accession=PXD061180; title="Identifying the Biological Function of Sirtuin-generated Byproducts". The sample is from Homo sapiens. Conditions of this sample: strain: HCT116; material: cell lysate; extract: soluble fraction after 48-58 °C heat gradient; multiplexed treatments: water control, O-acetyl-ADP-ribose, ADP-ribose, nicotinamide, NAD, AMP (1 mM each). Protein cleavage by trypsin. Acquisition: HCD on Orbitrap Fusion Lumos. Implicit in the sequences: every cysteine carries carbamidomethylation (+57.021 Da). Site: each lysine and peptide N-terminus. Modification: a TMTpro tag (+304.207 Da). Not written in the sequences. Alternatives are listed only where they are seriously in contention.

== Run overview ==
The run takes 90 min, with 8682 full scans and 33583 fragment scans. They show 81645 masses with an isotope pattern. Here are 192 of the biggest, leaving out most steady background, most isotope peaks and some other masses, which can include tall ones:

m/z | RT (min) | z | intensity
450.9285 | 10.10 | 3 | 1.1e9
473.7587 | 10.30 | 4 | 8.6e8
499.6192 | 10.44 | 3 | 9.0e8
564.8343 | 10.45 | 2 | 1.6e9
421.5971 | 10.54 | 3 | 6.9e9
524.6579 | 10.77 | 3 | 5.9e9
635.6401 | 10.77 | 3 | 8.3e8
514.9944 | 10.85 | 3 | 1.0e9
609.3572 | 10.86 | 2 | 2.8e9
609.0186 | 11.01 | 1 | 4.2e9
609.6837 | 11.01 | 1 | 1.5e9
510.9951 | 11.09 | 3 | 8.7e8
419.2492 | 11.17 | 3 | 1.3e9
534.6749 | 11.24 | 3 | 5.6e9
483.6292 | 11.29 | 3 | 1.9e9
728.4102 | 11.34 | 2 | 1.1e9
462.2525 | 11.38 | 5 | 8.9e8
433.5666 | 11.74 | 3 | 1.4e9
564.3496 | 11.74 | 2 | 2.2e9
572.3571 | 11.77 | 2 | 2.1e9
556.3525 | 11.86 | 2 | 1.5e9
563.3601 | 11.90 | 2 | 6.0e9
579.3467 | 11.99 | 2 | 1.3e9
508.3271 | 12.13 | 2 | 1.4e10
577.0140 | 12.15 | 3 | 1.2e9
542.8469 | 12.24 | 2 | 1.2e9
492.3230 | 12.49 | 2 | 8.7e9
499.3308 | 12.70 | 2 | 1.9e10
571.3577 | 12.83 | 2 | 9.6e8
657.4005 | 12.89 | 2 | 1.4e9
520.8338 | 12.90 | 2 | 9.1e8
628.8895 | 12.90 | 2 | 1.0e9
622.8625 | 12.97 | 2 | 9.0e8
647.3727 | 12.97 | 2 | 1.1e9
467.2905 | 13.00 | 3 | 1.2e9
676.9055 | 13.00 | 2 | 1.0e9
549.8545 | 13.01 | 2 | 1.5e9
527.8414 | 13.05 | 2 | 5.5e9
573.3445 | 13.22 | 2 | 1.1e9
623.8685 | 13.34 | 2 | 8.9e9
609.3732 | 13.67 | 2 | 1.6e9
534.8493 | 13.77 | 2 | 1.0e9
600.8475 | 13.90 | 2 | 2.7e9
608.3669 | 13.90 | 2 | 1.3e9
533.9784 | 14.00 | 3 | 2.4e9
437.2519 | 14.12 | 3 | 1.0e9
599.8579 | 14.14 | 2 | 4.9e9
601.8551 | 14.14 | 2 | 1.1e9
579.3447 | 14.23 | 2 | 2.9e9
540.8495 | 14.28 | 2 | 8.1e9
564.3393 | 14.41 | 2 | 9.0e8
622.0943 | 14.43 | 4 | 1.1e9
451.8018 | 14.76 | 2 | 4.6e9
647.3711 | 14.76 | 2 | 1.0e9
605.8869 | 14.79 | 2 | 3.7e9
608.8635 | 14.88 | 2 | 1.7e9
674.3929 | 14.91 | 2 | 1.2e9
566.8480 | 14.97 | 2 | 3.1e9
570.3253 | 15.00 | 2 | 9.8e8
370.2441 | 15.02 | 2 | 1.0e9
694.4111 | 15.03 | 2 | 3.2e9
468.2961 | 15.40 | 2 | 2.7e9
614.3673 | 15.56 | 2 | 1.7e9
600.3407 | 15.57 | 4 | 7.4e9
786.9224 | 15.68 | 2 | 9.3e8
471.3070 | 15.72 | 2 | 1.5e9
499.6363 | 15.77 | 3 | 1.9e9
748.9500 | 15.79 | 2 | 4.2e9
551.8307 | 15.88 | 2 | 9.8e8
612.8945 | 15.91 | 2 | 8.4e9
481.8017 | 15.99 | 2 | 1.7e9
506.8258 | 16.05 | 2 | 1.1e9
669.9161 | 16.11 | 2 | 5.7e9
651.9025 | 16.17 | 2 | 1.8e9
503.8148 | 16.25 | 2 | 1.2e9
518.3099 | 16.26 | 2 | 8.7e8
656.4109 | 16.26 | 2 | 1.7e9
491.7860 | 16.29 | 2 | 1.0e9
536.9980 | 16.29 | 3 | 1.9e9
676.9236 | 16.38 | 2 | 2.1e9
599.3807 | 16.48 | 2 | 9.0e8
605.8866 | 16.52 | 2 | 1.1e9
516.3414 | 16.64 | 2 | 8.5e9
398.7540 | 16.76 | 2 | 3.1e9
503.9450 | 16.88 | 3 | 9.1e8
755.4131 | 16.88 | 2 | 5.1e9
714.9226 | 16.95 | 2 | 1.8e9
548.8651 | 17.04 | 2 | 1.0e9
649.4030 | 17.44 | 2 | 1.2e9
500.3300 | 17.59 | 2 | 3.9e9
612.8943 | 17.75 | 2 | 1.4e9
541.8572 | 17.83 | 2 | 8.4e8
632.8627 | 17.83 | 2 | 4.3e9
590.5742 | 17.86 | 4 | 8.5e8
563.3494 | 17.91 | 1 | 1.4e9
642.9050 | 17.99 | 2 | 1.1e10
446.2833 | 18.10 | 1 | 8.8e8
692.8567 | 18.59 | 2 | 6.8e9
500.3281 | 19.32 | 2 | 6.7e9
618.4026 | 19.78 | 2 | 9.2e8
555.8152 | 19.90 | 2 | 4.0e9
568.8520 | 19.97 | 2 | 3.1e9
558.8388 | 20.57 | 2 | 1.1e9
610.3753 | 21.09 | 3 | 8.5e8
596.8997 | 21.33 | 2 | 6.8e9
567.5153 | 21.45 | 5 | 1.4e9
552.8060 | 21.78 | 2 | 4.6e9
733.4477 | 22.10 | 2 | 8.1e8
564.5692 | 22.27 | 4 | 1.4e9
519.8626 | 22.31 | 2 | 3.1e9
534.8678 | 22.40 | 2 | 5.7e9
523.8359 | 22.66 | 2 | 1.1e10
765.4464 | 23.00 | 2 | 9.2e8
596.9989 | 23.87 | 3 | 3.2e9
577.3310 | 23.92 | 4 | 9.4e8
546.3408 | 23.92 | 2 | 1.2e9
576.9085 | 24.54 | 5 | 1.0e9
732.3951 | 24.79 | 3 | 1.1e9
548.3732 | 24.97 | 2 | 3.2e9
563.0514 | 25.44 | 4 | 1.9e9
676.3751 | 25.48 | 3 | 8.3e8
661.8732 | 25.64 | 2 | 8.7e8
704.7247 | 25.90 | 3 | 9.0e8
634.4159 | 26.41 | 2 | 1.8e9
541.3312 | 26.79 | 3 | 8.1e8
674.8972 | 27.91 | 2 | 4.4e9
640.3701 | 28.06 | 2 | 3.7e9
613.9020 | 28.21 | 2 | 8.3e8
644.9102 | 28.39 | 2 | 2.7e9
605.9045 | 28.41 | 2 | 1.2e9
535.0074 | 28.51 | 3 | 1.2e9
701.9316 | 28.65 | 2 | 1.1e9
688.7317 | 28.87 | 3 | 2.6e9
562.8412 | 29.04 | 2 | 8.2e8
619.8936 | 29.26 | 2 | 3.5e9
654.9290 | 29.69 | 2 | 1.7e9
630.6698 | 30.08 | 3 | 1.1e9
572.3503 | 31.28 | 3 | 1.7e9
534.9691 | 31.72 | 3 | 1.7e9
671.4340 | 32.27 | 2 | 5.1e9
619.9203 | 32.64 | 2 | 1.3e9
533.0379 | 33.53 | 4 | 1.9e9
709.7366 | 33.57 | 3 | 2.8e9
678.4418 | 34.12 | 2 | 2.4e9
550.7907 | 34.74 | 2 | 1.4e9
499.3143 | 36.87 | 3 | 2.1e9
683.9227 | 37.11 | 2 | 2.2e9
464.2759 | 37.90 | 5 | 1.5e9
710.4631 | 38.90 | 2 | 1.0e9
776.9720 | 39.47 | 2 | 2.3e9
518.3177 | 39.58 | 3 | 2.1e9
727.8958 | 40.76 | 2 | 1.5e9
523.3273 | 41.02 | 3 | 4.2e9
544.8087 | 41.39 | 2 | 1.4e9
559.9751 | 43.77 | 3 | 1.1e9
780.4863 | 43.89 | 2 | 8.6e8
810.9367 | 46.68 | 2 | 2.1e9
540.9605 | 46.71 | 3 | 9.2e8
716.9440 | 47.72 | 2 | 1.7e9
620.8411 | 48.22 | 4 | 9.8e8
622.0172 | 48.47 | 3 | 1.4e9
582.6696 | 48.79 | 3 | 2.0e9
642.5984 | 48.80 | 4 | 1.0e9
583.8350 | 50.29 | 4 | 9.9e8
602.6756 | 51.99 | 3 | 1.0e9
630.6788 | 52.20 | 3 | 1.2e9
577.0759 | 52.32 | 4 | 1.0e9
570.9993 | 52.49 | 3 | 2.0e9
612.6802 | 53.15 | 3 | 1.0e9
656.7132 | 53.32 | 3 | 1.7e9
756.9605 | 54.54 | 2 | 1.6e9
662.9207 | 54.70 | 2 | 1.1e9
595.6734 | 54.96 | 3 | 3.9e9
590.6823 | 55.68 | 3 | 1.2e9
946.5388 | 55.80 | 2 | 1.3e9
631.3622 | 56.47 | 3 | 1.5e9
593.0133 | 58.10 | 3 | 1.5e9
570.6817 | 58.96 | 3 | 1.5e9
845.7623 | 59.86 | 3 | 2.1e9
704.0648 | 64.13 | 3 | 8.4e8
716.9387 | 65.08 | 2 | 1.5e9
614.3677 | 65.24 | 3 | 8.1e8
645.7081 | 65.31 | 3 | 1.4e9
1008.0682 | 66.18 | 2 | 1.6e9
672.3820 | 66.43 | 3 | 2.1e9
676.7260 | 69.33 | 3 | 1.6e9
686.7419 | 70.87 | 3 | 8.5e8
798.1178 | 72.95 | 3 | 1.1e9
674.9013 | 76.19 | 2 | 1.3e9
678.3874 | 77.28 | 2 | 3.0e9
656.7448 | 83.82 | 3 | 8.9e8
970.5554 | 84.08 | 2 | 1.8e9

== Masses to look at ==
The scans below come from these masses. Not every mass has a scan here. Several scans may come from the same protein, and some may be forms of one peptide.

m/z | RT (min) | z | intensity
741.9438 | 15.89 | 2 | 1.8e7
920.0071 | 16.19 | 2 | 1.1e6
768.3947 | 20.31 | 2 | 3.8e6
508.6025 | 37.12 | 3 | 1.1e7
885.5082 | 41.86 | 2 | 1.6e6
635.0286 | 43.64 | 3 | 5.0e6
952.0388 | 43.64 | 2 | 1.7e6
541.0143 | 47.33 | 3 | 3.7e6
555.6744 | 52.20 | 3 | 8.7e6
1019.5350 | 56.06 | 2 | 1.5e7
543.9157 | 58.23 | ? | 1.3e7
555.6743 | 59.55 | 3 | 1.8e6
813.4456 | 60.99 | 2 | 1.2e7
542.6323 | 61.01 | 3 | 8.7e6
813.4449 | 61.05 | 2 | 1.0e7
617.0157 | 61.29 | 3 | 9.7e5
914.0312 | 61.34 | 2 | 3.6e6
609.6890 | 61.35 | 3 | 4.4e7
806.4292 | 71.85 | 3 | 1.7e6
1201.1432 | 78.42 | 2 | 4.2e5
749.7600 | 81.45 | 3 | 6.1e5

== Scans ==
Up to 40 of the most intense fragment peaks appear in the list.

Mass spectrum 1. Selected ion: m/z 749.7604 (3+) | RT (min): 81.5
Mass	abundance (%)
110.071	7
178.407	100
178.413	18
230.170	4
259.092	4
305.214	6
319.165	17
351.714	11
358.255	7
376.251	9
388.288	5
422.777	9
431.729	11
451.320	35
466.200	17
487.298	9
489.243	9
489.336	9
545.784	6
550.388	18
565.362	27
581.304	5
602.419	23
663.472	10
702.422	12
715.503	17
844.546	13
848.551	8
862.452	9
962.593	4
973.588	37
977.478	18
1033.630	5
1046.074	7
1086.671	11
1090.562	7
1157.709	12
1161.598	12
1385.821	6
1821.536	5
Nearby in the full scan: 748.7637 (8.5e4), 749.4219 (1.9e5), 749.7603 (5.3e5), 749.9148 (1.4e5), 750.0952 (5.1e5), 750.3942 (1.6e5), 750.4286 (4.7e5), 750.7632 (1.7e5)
Marked peaks: 451.320: y1+ +K | 565.362: y2+ +N | 702.422: y3+ +H | 351.714: y3++ | 862.452: y4+ +C | 431.729: y4++ | 977.478: y5+ +D | 489.243: y5++ | 1090.562: y6+ +I | 545.784: y6++ | 1161.598: y7+ +A | 581.304: y7++ | 376.251: b1+ +A | 489.336: b2+ +L | 602.419: b3+ +I | 715.503: b4+ +L | 844.546: b5+ +E | 973.588: b6+ +E | 1086.671: b7+ +I | 1157.709: b8+ +A | 1385.821: b10+ +ID | 259.092: internal EE | 110.071: immonium H | 305.214: tag ion
Plausible peptides: {"ALILEEIAIDCHNK": 0.99}

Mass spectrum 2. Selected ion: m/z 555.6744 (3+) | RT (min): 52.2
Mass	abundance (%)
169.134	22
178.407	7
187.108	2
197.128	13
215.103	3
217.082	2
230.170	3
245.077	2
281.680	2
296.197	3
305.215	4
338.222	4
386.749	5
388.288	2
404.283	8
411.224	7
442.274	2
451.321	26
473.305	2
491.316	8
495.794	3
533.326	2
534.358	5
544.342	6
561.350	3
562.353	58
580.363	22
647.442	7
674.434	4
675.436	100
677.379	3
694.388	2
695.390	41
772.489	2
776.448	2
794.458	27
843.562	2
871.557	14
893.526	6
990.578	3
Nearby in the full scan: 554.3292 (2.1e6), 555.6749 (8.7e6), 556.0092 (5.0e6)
Marked peaks: 451.321: y1+ +K | 580.363: y2+ +E | 695.390: y3+ +D | 794.458: y4+ +V | 893.526: y5+ +V | 990.578: y6+ +P | 495.794: y6++ | 404.283: b1+ +V | 491.316: b2+ +S | 562.353: b3+ +A | 675.436: b4+ +L | 772.489: b5+ +P | 871.557: b6+ +V | 281.680: y2-H2O++ | 677.379: y3-H2O+ | 776.448: y4-H2O+ | 473.305: b2-H2O+ | 544.342: b3-H2O+ | 534.358: a3+ | 647.442: a4+ | 843.562: a6+ | 169.134: internal PV-CO | 187.108: internal VD-CO | 197.128: internal PV | 215.103: internal VD | 217.082: internal DE-CO | 245.077: internal DE | 296.197: internal PVV | 411.224: internal PVVD | 305.215: tag ion
Plausible peptides: {"VSALPVVDEK": 0.99}

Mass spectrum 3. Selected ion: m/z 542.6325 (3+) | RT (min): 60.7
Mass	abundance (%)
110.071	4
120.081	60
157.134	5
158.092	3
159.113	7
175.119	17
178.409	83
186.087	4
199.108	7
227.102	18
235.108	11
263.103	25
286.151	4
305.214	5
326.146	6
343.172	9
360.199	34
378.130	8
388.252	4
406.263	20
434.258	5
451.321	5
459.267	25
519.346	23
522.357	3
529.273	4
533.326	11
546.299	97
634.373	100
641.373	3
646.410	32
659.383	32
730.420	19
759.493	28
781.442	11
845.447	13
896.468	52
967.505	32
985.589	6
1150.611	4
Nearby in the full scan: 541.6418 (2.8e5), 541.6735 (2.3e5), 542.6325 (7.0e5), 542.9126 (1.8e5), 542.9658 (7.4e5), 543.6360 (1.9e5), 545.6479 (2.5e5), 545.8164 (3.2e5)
Marked peaks: 175.119: y1+ +R | 360.199: y3+ +GQ | 459.267: y4+ +V | 546.299: y5+ +S | 659.383: y6+ +L | 730.420: y7+ +A | 845.447: y8+ +D | 406.263: b1+ +T | 519.346: b2+ +L | 634.373: b3+ +D | 781.442: b4+ +F | 896.468: b5+ +D | 967.505: b6+ +A | 158.092: y1-NH3+ | 286.151: y2-NH3+ | 343.172: y3-NH3+ | 529.273: y5-NH3+ | 641.373: y6-H2O+ | 186.087: internal GQ | 235.108: internal DF-CO | 263.103: internal DF | 378.130: internal DFD | 120.081: immonium F | 305.214: tag ion
Plausible peptides: {"TLDFDALSVGQR": 0.99}

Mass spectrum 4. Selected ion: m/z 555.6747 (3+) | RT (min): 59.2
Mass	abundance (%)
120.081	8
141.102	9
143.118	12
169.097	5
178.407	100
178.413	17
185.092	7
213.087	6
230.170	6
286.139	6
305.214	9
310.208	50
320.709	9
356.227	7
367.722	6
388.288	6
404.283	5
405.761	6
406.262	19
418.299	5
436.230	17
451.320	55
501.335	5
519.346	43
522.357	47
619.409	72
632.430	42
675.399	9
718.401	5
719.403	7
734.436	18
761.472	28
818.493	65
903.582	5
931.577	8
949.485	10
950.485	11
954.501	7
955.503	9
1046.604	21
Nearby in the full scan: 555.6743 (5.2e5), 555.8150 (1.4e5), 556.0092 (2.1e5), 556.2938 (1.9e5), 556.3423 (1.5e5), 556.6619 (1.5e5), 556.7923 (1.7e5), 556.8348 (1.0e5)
Marked peaks: 451.320: y1+ +K | 522.357: y2+ +A | 619.409: y3+ +P | 310.208: y3++ | 734.436: y4+ +D | 367.722: y4++ | 406.262: b1+ +T | 519.346: b2+ +I | 632.430: b3+ +L | 761.472: b4+ +E | 818.493: b5+ +G | 931.577: b6+ +I | 1046.604: b7+ +D | 501.335: b2-H2O+ | 903.582: a6+ | 141.102: internal PA-CO | 169.097: internal PA | 185.092: internal DP-CO | 213.087: internal DP | 286.139: internal GID | 305.214: tag ion
Plausible peptides: {"TILEGIDPAK": 0.99}

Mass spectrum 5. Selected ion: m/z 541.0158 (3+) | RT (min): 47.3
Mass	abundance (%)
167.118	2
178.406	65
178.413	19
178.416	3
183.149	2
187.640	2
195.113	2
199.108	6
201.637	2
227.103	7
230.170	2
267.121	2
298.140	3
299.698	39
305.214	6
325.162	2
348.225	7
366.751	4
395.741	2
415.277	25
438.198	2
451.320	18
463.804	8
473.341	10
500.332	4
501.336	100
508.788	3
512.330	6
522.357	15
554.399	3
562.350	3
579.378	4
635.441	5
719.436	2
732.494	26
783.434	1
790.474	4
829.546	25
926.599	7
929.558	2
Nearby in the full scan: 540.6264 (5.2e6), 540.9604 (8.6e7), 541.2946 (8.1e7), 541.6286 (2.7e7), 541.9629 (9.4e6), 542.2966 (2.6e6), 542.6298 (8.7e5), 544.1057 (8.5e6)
Marked peaks: 451.320: y1+ +K | 522.357: y2+ +A | 635.441: y3+ +I | 732.494: y4+ +P | 366.751: y4++ | 829.546: y5+ +P | 415.277: y5++ | 926.599: y6+ +P | 463.804: y6++ | 512.330: y7++ +P | 501.336: b2+ +PV | 473.341: a2+ | 167.118: internal PP-CO | 195.113: internal PP | 305.214: tag ion
Plausible peptides: {"PVPPPPPIAK": 0.99}

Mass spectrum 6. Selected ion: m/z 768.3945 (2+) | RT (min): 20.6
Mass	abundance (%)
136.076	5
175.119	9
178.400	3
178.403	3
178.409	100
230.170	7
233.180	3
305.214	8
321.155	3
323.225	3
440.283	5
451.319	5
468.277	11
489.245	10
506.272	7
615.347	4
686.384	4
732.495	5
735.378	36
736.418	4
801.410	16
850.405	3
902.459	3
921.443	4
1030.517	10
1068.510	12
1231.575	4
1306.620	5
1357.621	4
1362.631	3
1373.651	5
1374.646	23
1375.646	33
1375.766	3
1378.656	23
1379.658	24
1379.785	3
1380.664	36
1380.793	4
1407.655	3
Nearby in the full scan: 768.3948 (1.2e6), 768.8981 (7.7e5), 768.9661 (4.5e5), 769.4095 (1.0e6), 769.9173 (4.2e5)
Marked peaks: 175.119: y1+ +R | 506.272: y4+ +PAY | 735.378: y6+ +TQ | 850.405: y7+ +D | 921.443: y8+ +A | 1068.510: y9+ +F | 468.277: b1+ +Y | 615.347: b2+ +F | 686.384: b3+ +A | 801.410: b4+ +D | 902.459: b5+ +T | 1030.517: b6+ +Q | 321.155: y2-NH3+ | 489.245: y4-NH3+ | 440.283: a1+ | 136.076: immonium Y | 305.214: tag ion
Plausible peptides: {"YFADTQPAYR": 0.99}

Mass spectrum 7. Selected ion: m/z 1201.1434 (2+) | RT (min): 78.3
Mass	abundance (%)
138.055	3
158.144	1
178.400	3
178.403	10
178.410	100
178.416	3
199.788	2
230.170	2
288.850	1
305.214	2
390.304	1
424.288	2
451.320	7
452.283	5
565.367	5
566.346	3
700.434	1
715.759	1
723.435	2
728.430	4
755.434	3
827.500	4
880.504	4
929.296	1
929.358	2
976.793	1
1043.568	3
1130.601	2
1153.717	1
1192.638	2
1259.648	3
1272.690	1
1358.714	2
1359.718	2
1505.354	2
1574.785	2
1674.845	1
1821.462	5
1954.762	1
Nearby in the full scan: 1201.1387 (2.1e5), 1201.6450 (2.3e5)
Marked peaks: 451.320: y1+ +K | 566.346: y2+ +D | 880.504: y6+ | 1043.568: y7+ +Y | 1574.785: y12+ | 452.283: b1+ +F | 565.367: b2+ +I | 728.430: b3+ +Y | 827.500: b4+ +V | 1130.601: b7+ +STD | 1259.648: b8+ +E | 1358.714: b9+ +V | 424.288: a1+ | 700.434: a3+ | 1192.638: precursor-NH3++ | 305.214: tag ion | 1359.718: b9+ 13C
Plausible peptides: {"FIYVSTDEVYGGSLDK": 0.99}

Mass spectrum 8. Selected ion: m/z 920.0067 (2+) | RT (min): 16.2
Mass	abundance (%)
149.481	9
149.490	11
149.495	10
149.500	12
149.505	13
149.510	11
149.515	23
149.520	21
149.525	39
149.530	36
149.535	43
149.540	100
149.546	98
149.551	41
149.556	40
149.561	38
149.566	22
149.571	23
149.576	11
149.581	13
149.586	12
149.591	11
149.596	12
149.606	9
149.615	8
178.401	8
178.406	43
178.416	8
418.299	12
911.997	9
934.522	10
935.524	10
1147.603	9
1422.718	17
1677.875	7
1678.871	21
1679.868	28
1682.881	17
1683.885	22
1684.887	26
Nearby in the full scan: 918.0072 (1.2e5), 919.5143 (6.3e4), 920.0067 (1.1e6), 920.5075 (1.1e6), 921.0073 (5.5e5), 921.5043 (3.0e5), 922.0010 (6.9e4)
Marked peaks: 934.522: y8+ | 418.299: b1+ +L | 935.524: y8+ 13C
Plausible peptides: {"LSTSPDVIQGHQPR": 0.60, "other": 0.40}

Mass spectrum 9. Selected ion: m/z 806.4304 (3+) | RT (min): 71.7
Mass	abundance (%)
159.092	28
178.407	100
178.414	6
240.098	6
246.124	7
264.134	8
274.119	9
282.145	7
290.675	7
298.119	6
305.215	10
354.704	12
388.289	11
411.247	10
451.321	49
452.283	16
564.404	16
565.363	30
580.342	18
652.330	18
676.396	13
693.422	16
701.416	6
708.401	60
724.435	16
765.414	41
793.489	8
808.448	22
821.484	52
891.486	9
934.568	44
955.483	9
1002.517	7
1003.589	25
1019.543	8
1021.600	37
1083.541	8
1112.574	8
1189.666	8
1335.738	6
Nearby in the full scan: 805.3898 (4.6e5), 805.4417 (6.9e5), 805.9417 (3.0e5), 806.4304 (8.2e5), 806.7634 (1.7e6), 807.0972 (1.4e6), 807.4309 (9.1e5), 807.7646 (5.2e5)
Marked peaks: 451.321: y1+ +K | 564.404: y2+ +L | 724.435: y3+ +C | 1112.574: y6+ +CDL | 652.330: b3+ +AM[Oxidation]E | 765.414: b4+ +I | 701.416: b4-CH4SO+ | 305.215: tag ion
Plausible peptides: {"AM[Oxidation]EIPTTIQCDLCLK": 0.90}

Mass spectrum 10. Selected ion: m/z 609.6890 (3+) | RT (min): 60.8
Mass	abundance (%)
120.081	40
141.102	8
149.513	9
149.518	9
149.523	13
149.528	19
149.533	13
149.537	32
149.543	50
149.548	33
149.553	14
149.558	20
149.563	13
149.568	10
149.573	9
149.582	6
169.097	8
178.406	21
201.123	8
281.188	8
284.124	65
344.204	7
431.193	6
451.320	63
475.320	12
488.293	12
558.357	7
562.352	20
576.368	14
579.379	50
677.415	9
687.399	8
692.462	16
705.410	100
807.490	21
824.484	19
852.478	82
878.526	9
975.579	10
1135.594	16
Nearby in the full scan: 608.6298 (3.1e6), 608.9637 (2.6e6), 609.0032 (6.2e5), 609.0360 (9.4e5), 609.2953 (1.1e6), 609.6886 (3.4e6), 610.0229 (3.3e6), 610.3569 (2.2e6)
Marked peaks: 451.320: y1+ +K | 579.379: y2+ +Q | 692.462: y3+ +L | 807.490: y4+ +D | 878.526: y5+ +A | 975.579: y6+ +P | 488.293: y6++ | 475.320: b2+ +GL | 576.368: b3+ +T | 705.410: b4+ +E | 852.478: b5+ +F | 1135.594: b8+ +PAD | 562.352: y2-NH3+ | 558.357: b3-H2O+ | 687.399: b4-H2O+ | 677.415: a4+ | 824.484: a5+ | 141.102: internal PA-CO | 169.097: internal PA | 284.124: internal PAD | 431.193: internal FPAD | 120.081: immonium F
Plausible peptides: {"GLTEFPADLQK": 0.99}

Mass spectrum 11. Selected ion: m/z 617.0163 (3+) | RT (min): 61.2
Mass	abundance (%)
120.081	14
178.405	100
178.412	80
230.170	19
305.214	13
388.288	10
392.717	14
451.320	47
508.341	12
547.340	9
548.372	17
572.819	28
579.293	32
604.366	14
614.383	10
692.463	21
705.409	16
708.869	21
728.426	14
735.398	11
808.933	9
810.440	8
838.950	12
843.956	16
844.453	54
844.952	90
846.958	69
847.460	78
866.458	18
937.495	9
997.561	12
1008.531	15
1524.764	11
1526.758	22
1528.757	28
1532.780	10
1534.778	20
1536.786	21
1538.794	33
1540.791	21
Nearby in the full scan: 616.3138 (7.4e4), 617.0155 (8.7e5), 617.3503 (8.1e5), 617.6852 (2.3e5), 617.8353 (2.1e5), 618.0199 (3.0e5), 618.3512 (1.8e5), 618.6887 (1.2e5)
Marked peaks: 451.320: y1+ +K | 692.463: y3+ +LQ | 997.561: y6+ +PAD[Cation:Na] | 572.819: y7++ +F | 705.409: b4+ | 735.398: y10-H2O++ | 548.372: a3+ | 120.081: immonium F | 305.214: tag ion
Plausible peptides: {"GLTEFPADLQK with a sodium ion in place of a proton (+21.982 Da) (unlocalised)": 0.40, "other": 0.60}

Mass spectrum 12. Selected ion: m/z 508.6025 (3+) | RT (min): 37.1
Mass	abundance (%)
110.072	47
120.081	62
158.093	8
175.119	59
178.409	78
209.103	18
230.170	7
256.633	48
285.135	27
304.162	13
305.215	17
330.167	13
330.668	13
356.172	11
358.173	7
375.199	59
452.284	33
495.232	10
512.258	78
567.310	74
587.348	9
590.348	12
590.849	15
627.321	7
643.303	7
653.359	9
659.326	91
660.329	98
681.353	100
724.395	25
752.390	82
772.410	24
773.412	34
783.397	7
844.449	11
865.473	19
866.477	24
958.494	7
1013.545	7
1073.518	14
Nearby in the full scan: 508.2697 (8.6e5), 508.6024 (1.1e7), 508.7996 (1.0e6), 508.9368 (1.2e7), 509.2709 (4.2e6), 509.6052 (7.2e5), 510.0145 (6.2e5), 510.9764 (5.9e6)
Marked peaks: 175.119: y1+ +R | 304.162: y2+ +E | 375.199: y3+ +A | 512.258: y4+ +H | 256.633: y4++ | 659.326: y5+ +F | 330.167: y5++ | 772.410: y6+ +L | 452.284: b1+ +F | 567.310: b2+ +D | 681.353: b3+ +N | 752.390: b4+ +A | 865.473: b5+ +L | 158.093: y1-NH3+ | 358.173: y3-NH3+ | 495.232: y4-NH3+ | 653.359: a3+ | 724.395: a4+ | 209.103: internal HA | 285.135: internal FH | 356.172: internal FHA | 110.072: immonium H | 120.081: immonium F | 305.215: tag ion
Plausible peptides: {"FDNALFHAER": 0.99}

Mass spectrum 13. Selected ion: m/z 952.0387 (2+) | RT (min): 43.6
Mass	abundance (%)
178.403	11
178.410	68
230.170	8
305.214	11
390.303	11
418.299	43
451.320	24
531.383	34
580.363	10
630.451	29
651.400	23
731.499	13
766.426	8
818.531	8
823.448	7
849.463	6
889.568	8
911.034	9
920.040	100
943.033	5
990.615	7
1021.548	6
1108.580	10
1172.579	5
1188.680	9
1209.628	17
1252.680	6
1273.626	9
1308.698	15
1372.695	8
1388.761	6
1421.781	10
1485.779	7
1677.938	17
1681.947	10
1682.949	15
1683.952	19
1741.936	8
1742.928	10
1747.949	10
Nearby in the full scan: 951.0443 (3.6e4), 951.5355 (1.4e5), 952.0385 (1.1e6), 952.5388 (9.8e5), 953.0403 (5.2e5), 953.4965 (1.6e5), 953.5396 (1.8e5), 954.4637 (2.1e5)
Marked peaks: 451.320: y1+ +K | 580.363: y2+ +E | 651.400: y3+ +A | 766.426: y4+ +D | 1172.579: y8+ | 1273.626: y9+ +T | 1372.695: y10+ +V | 1485.779: y11+ +I | 418.299: b1+ +L | 531.383: b2+ +I | 630.451: b3+ +V | 731.499: b4+ +T | 818.531: b5+ +S | 889.568: b6+ +A | 990.615: b7+ +T | 1252.680: b9+ +M[Oxidation]D | 849.463: y5-CH4SO+ | 1021.548: y7-CH4SO+ | 1108.580: y8-CH4SO+ | 1209.628: y9-CH4SO+ | 1308.698: y10-CH4SO+ | 1421.781: y11-CH4SO+ | 1188.680: b9-CH4SO+ | 1388.761: b11-CH4SO+ | 390.303: a1+ | 920.040: precursor-CH4SO++ | 943.033: precursor-H2O++ | 305.214: tag ion
Plausible peptides: {"LIVTSATM[Oxidation]DAEK": 0.99}

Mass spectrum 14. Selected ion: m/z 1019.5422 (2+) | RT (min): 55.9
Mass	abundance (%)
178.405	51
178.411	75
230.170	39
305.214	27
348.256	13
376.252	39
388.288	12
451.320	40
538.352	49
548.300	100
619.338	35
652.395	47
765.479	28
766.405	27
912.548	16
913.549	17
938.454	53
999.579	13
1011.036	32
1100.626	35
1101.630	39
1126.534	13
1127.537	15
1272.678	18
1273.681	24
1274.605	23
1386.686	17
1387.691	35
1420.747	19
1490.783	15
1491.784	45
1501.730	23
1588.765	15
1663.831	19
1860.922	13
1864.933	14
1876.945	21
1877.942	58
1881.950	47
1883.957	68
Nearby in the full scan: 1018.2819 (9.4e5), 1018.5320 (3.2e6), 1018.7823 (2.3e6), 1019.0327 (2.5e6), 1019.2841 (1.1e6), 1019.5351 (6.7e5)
Marked peaks: 451.320: y1+ +K | 538.352: y2+ +S | 652.395: y3+ +N | 765.479: y4+ +L | 912.548: y5+ +F | 999.579: y6+ +S | 1100.626: y7+ +T | 1272.678: y9+ +GD | 1490.783: y11+ +AF | 376.252: b1+ +A | 548.300: b3+ +GD | 619.338: b4+ +A | 766.405: b5+ +F | 938.454: b7+ +GD | 1126.534: b9+ +TS | 1386.686: b11+ +FL | 348.256: a1+ | 1011.036: precursor-NH3++ | 305.214: tag ion | 913.549: y5+ 13C | 1101.630: y7+ 13C | 1127.537: b9+ 13C | 1273.681: y9+ 13C
Plausible peptides: {"AGDAFGDTSFLNSK": 0.99}

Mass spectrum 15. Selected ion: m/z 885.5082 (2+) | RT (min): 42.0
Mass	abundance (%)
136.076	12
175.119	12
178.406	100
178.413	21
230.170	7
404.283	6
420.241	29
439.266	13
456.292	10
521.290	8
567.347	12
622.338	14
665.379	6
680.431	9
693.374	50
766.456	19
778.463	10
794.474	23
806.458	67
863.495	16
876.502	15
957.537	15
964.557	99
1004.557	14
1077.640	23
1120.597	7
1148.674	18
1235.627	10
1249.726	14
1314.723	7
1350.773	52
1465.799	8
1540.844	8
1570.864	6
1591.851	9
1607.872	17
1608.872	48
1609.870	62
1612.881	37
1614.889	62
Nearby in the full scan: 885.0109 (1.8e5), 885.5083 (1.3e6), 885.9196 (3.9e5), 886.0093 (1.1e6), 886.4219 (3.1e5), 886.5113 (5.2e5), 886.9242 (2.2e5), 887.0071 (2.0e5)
Marked peaks: 175.119: y1+ +R | 456.292: y4+ +PAI | 766.456: y8+ | 964.557: y10+ +PT | 1077.640: y11+ +L | 1148.674: y12+ +A | 1249.726: y13+ +T | 1350.773: y14+ +T | 420.241: b1+ +D | 521.290: b2+ +T | 622.338: b3+ +T | 693.374: b4+ +A | 806.458: b5+ +L | 1004.557: b7+ +PT | 1314.723: b11+ | 439.266: y4-NH3+ | 665.379: a4+ | 778.463: a5+ | 876.502: precursor-H2O++
Plausible peptides: {"DTTALPTPAAAPAIR": 0.99}

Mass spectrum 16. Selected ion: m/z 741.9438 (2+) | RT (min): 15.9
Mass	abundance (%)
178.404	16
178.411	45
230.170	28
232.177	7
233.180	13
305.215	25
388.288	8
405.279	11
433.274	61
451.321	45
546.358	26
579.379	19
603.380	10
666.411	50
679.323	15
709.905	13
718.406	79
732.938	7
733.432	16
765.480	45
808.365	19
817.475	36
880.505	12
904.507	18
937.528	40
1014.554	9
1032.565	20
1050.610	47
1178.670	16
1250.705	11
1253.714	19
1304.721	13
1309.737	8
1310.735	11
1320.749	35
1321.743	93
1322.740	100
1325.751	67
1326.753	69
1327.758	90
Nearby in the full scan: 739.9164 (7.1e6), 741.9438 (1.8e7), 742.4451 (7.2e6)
Marked peaks: 451.321: y1+ +K | 579.379: y2+ +Q | 666.411: y3+ +S | 765.480: y4+ +V | 880.505: y5+ +D | 937.528: y6+ +G | 1050.610: y7+ +L | 433.274: b1+ +Q | 546.358: b2+ +L | 603.380: b3+ +G | 718.406: b4+ +D | 817.475: b5+ +V | 904.507: b6+ +S | 1032.565: b7+ +Q | 1014.554: b7-H2O+ | 405.279: a1+ | 732.938: precursor-H2O++ | 733.432: precursor-NH3++ | 305.215: tag ion
Plausible peptides: {"QLGDVSQK": 0.99}

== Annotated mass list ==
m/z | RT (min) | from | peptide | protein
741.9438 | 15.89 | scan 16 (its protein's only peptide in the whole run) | QLGDVSQK | SSBP1 (rests on one peptide)
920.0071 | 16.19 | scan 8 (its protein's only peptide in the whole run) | LSTSPDVIQGHQPR (uncertain) | UBE2J1, if the peptide is right (rests on one peptide)
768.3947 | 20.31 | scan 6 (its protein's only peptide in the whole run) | YFADTQPAYR | LRRC8A (rests on one peptide)
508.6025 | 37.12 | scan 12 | FDNALFHAER | APPBP2
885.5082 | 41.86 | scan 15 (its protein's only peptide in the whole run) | DTTALPTPAAAPAIR | IMUP (rests on one peptide)
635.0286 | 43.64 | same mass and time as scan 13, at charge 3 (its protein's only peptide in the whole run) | LIVTSATM[Oxidation]DAEK | DHX38 (rests on one peptide)
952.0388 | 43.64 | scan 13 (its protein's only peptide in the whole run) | LIVTSATM[Oxidation]DAEK | DHX38 (rests on one peptide)
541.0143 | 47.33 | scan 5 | PVPPPPPIAK | CD2AP
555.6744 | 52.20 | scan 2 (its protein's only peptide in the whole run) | VSALPVVDEK | PRKAG1 (rests on one peptide)
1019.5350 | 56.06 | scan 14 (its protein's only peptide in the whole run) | AGDAFGDTSFLNSK | CDC42EP4 (rests on one peptide)
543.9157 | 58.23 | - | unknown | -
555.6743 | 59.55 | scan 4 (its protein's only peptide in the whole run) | TILEGIDPAK | ANKHD1 (or a close relative) (rests on one peptide)
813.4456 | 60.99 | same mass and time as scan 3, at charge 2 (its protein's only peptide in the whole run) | TLDFDALSVGQR | DPYSL3 (rests on one peptide)
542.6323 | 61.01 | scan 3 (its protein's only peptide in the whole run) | TLDFDALSVGQR | DPYSL3 (rests on one peptide)
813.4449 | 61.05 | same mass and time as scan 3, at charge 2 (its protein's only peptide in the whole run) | TLDFDALSVGQR | DPYSL3 (rests on one peptide)
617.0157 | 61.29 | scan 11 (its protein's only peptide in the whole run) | GLTEFPADLQK with a sodium ion in place of a proton (+21.982 Da) (unlocalised) (only a guess) | LRRC57, if the peptide is right (rests on one peptide)
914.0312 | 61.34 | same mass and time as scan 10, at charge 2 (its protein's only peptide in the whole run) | GLTEFPADLQK | LRRC57 (rests on one peptide)
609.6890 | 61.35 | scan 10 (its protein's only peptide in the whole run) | GLTEFPADLQK | LRRC57 (rests on one peptide)
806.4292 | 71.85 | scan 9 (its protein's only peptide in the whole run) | AM[Oxidation]EIPTTIQCDLCLK | MORC2 (rests on one peptide)
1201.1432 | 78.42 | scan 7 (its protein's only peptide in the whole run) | FIYVSTDEVYGGSLDK | TGDS (rests on one peptide)
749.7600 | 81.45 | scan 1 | ALILEEIAIDCHNK | APPBP2

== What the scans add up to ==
- Scans 1 and 12: 2 peptides of Amyloid protein-binding protein 2 (APPBP2, Q92624). These scans cover residues 350-359 and 383-396 of its 585 residues.